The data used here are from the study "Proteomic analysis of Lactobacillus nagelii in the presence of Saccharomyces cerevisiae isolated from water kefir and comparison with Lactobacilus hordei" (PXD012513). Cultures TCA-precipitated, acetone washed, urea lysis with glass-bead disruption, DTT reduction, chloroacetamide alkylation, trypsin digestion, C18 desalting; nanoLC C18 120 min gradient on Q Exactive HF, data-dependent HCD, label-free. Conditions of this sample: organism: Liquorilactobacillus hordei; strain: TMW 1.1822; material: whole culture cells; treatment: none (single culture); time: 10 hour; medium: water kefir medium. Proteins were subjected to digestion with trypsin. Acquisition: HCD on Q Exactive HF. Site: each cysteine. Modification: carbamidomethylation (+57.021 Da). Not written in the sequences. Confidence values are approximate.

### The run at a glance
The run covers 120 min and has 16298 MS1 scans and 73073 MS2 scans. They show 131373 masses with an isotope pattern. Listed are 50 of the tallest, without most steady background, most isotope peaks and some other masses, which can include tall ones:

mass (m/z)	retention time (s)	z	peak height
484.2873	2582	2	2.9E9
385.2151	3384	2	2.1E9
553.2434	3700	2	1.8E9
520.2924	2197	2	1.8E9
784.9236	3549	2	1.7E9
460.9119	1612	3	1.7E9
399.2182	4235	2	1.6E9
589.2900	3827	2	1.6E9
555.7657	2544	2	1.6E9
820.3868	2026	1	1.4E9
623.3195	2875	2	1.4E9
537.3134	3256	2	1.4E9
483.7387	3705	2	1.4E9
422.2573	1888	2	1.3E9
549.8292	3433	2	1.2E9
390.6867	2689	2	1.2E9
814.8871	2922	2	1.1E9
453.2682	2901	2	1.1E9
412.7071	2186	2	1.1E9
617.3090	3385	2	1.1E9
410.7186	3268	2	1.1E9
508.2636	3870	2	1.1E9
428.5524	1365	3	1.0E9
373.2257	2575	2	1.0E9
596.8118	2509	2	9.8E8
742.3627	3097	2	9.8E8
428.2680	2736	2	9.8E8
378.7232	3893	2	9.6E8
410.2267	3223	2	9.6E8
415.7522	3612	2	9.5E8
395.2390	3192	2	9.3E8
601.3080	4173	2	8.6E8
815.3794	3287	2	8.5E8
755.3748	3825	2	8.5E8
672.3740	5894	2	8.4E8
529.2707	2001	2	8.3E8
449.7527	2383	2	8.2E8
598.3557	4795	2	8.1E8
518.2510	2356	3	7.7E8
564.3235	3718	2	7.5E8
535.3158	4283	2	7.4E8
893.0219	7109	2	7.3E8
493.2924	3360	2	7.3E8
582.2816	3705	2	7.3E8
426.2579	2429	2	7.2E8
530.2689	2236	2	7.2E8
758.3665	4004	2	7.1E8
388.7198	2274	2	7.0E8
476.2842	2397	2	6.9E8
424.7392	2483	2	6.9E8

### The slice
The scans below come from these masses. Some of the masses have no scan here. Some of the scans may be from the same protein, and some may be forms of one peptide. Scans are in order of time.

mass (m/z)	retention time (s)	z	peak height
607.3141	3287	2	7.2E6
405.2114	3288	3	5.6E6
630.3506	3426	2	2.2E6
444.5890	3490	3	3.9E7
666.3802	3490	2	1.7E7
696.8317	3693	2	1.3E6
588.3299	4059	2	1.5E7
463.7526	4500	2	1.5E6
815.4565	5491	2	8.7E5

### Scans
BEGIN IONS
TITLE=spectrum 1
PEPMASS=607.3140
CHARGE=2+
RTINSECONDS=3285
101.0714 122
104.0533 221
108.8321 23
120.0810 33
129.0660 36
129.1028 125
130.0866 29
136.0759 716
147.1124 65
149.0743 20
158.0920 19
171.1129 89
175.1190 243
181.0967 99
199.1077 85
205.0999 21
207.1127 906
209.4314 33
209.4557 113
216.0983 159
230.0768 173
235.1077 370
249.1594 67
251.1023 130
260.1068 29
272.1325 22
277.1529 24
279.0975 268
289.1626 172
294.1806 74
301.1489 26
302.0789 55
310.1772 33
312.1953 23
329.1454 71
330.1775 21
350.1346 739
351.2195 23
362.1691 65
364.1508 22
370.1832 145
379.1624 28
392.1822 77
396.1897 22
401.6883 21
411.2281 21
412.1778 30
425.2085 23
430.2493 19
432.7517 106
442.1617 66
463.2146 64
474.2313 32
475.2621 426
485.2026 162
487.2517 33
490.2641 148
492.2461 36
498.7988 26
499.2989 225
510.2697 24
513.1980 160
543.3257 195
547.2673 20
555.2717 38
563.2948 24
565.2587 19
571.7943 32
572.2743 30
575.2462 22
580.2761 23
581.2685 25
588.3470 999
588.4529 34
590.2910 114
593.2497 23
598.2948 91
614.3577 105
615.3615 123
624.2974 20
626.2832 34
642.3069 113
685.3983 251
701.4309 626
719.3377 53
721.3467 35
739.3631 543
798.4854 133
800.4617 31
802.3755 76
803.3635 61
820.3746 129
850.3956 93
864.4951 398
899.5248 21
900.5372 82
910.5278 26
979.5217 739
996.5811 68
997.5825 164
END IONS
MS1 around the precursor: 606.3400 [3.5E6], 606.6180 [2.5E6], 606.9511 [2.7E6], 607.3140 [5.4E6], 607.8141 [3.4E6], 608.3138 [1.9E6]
Peaks accounted for: 175.1190: y1 +R, 475.2621: y4 +NSV, 588.3470: y5 +L, 277.1529: b2 +IY, 392.1822: b3 +D, 626.2832: b5 +SF, 739.3631: b6 +L, 158.0920: y1-NH3, 249.1594: a2, 301.1489: internal NSV, 350.1346: internal DSF, 513.1980: internal YDSF, 120.0810: Imm-F, 136.0759: Imm-Y
Candidate sequences: {"IYDSFLNSVR": 0.95}
Likely interfering peptide: TNPTLAAPGTIR (2+), giving 216.0983: b2, 543.3257: y5, 614.3577: y6, 685.3983: y7, 798.4854: y8, 899.5248: y9, 996.5811: y10

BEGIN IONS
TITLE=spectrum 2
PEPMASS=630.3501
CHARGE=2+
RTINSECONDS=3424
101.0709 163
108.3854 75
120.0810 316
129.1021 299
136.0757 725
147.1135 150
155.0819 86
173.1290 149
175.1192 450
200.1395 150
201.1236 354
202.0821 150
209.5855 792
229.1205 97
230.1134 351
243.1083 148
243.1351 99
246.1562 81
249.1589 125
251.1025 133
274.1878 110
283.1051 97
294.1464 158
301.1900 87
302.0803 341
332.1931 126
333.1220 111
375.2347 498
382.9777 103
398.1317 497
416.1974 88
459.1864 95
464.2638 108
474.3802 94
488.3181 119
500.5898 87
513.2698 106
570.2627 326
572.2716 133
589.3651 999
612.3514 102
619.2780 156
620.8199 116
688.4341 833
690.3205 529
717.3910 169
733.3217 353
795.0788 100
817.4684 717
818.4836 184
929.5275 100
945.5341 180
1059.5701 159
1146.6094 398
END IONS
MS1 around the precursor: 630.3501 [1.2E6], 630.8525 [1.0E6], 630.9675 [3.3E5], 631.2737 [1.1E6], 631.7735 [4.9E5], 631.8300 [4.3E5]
Peaks accounted for: 175.1192: y1 +R, 274.1878: y2 +V, 375.2347: y3 +T, 488.3181: y4 +L, 589.3651: y5 +T, 688.4341: y6 +V, 817.4684: y7 +E, 945.5341: y8 +Q, 1059.5701: y9 +N, 1146.6094: y10 +S, 201.1236: b2 +IS, 572.2716: b5 +NQE, 464.2638: y8-H2O²⁺, 173.1290: a2, 101.0709: Imm-Q
Candidate sequences: {"ISNQEVTLTVR": 0.99}

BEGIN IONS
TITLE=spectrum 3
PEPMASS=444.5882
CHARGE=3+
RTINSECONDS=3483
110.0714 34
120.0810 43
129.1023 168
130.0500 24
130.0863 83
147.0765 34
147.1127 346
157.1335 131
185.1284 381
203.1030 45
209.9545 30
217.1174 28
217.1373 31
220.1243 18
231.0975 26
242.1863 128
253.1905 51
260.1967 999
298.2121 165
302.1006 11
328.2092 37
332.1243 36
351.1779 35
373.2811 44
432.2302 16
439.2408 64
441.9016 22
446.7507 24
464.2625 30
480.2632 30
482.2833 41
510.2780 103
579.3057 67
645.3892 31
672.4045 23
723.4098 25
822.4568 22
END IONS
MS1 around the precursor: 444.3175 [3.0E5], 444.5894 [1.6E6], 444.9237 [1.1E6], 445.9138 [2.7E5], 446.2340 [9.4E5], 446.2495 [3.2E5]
Peaks accounted for: 147.0765: y1 +Q, 723.4098: y6, 439.2408: b4, 220.1243: b4²⁺, 510.2780: b5 +A, 822.4568: b8 +VNV, 480.2632: b9²⁺ +H, 130.0500: y1-NH3, 482.2833: a5, 110.0714: Imm-H
Candidate sequences: {"RGPQAVNVHILQ": 0.90}

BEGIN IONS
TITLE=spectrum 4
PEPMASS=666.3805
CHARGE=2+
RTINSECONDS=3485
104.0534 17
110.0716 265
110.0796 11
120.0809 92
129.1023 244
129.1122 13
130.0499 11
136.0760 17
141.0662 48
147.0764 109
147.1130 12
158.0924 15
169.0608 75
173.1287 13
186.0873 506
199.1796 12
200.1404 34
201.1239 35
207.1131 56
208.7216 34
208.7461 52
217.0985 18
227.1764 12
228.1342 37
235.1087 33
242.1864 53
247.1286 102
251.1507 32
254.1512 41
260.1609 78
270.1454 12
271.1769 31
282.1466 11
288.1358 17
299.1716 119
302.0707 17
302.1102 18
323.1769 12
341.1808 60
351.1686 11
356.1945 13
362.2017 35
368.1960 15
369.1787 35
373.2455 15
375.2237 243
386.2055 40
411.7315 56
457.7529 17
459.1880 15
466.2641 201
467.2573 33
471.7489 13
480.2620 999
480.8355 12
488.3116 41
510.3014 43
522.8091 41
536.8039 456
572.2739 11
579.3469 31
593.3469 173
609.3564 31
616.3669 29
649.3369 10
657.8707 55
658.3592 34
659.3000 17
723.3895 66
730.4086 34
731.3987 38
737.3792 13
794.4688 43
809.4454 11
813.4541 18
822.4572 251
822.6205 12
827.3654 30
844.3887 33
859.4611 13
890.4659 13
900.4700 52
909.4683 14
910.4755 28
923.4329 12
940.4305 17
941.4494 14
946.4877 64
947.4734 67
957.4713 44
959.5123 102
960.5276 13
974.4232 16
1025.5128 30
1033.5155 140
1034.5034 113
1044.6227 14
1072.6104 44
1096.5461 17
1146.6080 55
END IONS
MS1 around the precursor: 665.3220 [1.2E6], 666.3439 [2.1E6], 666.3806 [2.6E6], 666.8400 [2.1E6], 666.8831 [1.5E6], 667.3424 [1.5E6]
Same neutral mass as scan 3, at another charge and at about the same time. The peaks in common include scan 3's b8, b9²⁺ and y1.
Peaks accounted for: 147.0764: y1 +Q, 260.1609: y2 +L, 373.2455: y3 +I, 510.3014: y4 +H, 723.3895: b7, 362.2017: b7²⁺, 822.4572: b8 +V, 411.7315: b8²⁺, 959.5123: b9 +H, 480.2620: b9²⁺, 1072.6104: b10 +I, 536.8039: b10²⁺, 593.3469: b11²⁺ +L, 130.0499: y1-NH3, 471.7489: b9-NH3²⁺, 129.1122: a1, 794.4688: a8, 657.8707: precursor-NH3²⁺, 199.1796: internal IL-CO, 227.1764: internal IL, 251.1507: internal HI, 110.0716: Imm-H
Candidate sequences: {"RGPQAVNVHILQ": 0.99}
Likely interfering peptide: ANLSSENQIKID (2+), giving 186.0873: b2, 247.1286: y2, 299.1716: b3, 375.2237: y3, 386.2055: b4, 488.3116: y4, 616.3669: y5, 730.4086: y6, 946.4877: y8, 1033.5155: y9

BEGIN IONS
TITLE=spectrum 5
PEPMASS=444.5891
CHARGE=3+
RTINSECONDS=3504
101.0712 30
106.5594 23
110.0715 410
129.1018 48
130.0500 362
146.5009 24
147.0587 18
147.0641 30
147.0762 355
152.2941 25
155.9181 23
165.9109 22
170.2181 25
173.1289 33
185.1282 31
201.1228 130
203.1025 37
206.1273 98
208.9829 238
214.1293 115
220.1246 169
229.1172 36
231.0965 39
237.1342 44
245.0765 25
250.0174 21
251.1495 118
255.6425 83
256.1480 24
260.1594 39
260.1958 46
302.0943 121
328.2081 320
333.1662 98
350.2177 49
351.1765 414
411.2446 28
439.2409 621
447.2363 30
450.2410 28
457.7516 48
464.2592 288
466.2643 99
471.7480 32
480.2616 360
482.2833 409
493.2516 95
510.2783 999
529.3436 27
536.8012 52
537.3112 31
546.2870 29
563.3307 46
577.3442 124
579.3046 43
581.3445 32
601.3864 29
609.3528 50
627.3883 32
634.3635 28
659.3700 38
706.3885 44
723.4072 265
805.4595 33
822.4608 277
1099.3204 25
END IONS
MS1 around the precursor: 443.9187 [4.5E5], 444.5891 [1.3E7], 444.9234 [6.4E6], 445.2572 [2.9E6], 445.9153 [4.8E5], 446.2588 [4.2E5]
The same neutral mass as scan 4, in a different charge state and at about the same time. Recurring here: that scan's b8, b9²⁺, b10²⁺, y1 and y2.
Peaks accounted for: 147.0762: y1 +Q, 260.1594: y2 +L, 723.4072: y6, 214.1293: b2 +RG, 439.2409: b4 +PQ, 220.1246: b4²⁺, 510.2783: b5 +A, 255.6425: b5²⁺, 609.3528: b6 +V, 822.4608: b8 +NV, 480.2616: b9²⁺ +H, 536.8012: b10²⁺ +I, 130.0500: y1-NH3, 706.3885: y6-NH3, 805.4595: y7-NH3, 493.2516: b5-NH3, 471.7480: b9-NH3²⁺, 411.2446: a4, 482.2833: a5, 237.1342: internal VH, 251.1495: internal HI, 350.2177: internal VHI, 351.1765: internal NVH, 464.2592: internal NVHI, 101.0712: Imm-Q, 110.0715: Imm-H
Candidate sequences: {"RGPQAVNVHILQ": 0.99}

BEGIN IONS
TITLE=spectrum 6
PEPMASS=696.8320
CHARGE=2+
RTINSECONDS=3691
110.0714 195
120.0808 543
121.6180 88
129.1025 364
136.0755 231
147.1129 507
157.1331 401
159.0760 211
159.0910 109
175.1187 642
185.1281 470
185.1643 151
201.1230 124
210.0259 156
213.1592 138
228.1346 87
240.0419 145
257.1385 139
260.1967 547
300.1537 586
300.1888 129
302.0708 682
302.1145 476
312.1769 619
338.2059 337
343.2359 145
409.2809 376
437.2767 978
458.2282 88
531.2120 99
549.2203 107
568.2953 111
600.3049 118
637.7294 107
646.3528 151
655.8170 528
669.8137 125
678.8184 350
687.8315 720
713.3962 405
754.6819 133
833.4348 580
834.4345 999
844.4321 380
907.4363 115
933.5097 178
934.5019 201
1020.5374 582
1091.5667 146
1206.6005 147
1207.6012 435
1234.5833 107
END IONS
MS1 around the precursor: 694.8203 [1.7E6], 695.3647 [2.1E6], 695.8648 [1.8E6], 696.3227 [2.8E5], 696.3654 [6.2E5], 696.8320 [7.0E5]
Peaks accounted for: no ion series assigned
Candidate sequences: none found

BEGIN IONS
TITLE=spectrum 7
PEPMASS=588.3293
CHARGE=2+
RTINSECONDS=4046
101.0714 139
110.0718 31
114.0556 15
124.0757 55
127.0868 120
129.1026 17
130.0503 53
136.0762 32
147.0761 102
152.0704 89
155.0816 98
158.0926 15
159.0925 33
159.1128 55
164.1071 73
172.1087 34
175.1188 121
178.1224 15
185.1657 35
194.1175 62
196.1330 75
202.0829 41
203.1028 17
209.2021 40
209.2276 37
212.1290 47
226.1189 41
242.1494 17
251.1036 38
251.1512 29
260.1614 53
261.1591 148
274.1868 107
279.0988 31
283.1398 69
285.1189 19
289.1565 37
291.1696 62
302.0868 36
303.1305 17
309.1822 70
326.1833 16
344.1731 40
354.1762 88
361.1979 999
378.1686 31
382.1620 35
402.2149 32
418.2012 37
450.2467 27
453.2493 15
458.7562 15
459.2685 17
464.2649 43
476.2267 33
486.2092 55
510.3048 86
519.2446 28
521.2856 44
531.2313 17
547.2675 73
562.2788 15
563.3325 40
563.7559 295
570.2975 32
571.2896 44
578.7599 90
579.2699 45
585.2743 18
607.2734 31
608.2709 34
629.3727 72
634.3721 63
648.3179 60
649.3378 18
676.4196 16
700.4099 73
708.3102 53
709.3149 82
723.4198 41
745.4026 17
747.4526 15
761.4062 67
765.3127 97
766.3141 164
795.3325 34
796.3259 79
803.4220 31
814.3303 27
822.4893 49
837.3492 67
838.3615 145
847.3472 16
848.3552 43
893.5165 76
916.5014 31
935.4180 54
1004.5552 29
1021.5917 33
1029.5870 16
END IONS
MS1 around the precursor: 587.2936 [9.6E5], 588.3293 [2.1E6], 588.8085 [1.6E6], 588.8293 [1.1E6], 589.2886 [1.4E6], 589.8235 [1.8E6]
Compared with scan 3, the neutral mass is about 156.10 Da lighter. Shared peaks include scan 3's y1 and y6. Moved by the same mass, divided by the ion's charge: that scan's b4 to 283.1398 (b3 here), b5 to 354.1762 (b4 here), b9²⁺ to 402.2149 (b8²⁺ here).
Peaks accounted for: 147.0761: y1 +Q, 260.1614: y2 +L, 510.3048: y4 +HI, 723.4198: y6 +NV, 822.4893: y7 +V, 893.5165: y8 +A, 1021.5917: y9 +Q, 155.0816: b2 +GP, 283.1398: b3 +Q, 354.1762: b4 +A, 453.2493: b5 +V, 803.4220: b8 +NVH, 402.2149: b8²⁺, 916.5014: b9 +I, 458.7562: b9²⁺, 1029.5870: b10 +L, 130.0503: y1-NH3, 242.1494: y2-H2O, 1004.5552: y9-NH3, 649.3378: b7-NH3, 450.2467: b9-NH3²⁺, 127.0868: a2, 326.1833: a4, 101.0714: Imm-Q, 110.0718: Imm-H
Candidate sequences: {"GPQAVNVHILQ": 0.99}

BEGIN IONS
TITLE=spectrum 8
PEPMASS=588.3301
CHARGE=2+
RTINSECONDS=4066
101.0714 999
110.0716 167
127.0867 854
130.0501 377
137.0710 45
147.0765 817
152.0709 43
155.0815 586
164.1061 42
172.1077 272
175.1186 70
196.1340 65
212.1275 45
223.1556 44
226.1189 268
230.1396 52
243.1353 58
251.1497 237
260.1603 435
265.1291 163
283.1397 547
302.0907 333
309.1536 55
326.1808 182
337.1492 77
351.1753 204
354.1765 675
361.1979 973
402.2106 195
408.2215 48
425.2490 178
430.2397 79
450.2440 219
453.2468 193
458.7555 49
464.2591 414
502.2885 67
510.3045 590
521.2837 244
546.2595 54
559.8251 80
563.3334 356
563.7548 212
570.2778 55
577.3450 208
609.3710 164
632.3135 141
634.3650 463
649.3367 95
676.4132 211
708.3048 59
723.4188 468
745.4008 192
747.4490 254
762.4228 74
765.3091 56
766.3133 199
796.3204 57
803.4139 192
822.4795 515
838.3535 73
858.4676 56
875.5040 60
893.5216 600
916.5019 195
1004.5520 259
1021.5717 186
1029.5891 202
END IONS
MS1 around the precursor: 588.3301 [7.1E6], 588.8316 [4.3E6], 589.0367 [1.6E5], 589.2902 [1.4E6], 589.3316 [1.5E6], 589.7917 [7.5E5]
The same precursor as scan 7 and at about the same time. The peaks in common include scan 7's b10, y1, y2, y4, y6, y7, y8 and y9.
Peaks accounted for: 147.0765: y1 +Q, 260.1603: y2 +L, 510.3045: y4 +HI, 609.3710: y5 +V, 723.4188: y6 +N, 822.4795: y7 +V, 893.5216: y8 +A, 1021.5717: y9 +Q, 559.8251: y10²⁺ +P, 155.0815: b2 +GP, 283.1397: b3 +Q, 354.1765: b4 +A, 453.2468: b5 +V, 803.4139: b8 +NVH, 402.2106: b8²⁺, 916.5019: b9 +I, 458.7555: b9²⁺, 1029.5891: b10 +L, 130.0501: y1-NH3, 243.1353: y2-NH3, 1004.5520: y9-NH3, 137.0710: b2-H2O, 265.1291: b3-H2O, 337.1492: b4-NH3, 649.3367: b7-NH3, 450.2440: b9-NH3²⁺, 127.0867: a2, 326.1808: a4, 425.2490: a5, 223.1556: internal HI-CO, 226.1189: internal PQ, 251.1497: internal HI, 351.1753: internal NVH, 464.2591: internal NVHI, 101.0714: Imm-Q, 110.0716: Imm-H
Candidate sequences: {"GPQAVNVHILQ": 0.99}

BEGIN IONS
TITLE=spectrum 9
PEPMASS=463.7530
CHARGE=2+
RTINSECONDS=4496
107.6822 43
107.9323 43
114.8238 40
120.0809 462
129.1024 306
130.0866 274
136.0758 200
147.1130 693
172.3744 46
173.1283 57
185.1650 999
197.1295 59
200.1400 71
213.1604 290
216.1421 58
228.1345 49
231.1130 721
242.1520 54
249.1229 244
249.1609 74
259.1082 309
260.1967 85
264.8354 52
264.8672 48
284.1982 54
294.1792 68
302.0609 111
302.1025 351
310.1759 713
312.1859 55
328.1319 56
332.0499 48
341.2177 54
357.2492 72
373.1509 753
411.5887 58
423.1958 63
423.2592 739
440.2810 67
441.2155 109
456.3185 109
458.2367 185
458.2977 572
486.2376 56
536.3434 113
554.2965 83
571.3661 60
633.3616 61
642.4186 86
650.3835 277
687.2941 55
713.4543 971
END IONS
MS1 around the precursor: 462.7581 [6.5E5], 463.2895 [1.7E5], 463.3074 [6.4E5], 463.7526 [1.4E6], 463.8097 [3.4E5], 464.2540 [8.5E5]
Peaks accounted for: 147.1130: y1 +K, 310.1759: y2 +Y, 423.2592: y3 +L, 536.3434: y4 +I, 650.3835: y5 +N, 129.1024: y1-H2O, 130.0866: y1-NH3, 633.3616: y5-NH3, 259.1082: b2-H2O, 373.1509: b3-H2O, 486.2376: b4-H2O, 249.1229: a2, 200.1400: internal NI-CO, 228.1345: internal NI, 341.2177: internal NIL, 120.0809: Imm-F, 136.0758: Imm-Y
Candidate sequences: {"EFNILYK": 0.95}

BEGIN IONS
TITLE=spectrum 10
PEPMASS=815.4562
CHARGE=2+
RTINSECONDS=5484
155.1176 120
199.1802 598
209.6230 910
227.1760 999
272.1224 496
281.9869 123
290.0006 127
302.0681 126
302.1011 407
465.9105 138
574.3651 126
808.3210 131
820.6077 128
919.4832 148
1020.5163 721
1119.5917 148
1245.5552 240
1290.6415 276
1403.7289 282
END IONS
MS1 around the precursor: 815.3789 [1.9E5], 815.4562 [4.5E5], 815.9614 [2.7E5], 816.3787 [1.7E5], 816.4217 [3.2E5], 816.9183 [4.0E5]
Peaks accounted for: 919.4832: y9, 1020.5163: y10 +T, 1119.5917: y11 +V, 1290.6415: y13 +GN, 1403.7289: y14 +I, 227.1760: b2 +II, 199.1802: a2
Candidate sequences: {"IIIGNVTLDSDALSAK": 0.90}

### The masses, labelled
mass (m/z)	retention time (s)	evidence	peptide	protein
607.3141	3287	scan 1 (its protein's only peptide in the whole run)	IYDSFLNSVR	ADR1 (rests on one peptide)
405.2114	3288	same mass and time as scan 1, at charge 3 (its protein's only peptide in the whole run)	IYDSFLNSVR	ADR1 (rests on one peptide)
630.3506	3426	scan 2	ISNQEVTLTVR	Heme response regulator HssR (A0A3Q8CRZ7)
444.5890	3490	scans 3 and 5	RGPQAVNVHILQ	Cold-shock protein (A0A3Q8CYE7)
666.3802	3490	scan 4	RGPQAVNVHILQ	Cold-shock protein (A0A3Q8CYE7)
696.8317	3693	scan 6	unlabelled	-
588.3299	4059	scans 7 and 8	GPQAVNVHILQ	Cold-shock protein (A0A3Q8CYE7)
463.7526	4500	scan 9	EFNILYK	Heme response regulator HssR (A0A3Q8CRZ7)
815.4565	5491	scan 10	IIIGNVTLDSDALSAK	Heme response regulator HssR (A0A3Q8CRZ7)

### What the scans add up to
- Scans 2, 9 and 10: 3 peptides of Heme response regulator HssR (BSQ49_00705, A0A3Q8CRZ7, Liquorilactobacillus hordei). These scans cover residues 128-161 of its 224 residues.
- Scans 3, 4, 5, 7 and 8: 2 peptides of Cold-shock protein (BSQ49_04675, A0A3Q8CYE7, Liquorilactobacillus hordei). These scans cover residues 57-68 of its 68 residues.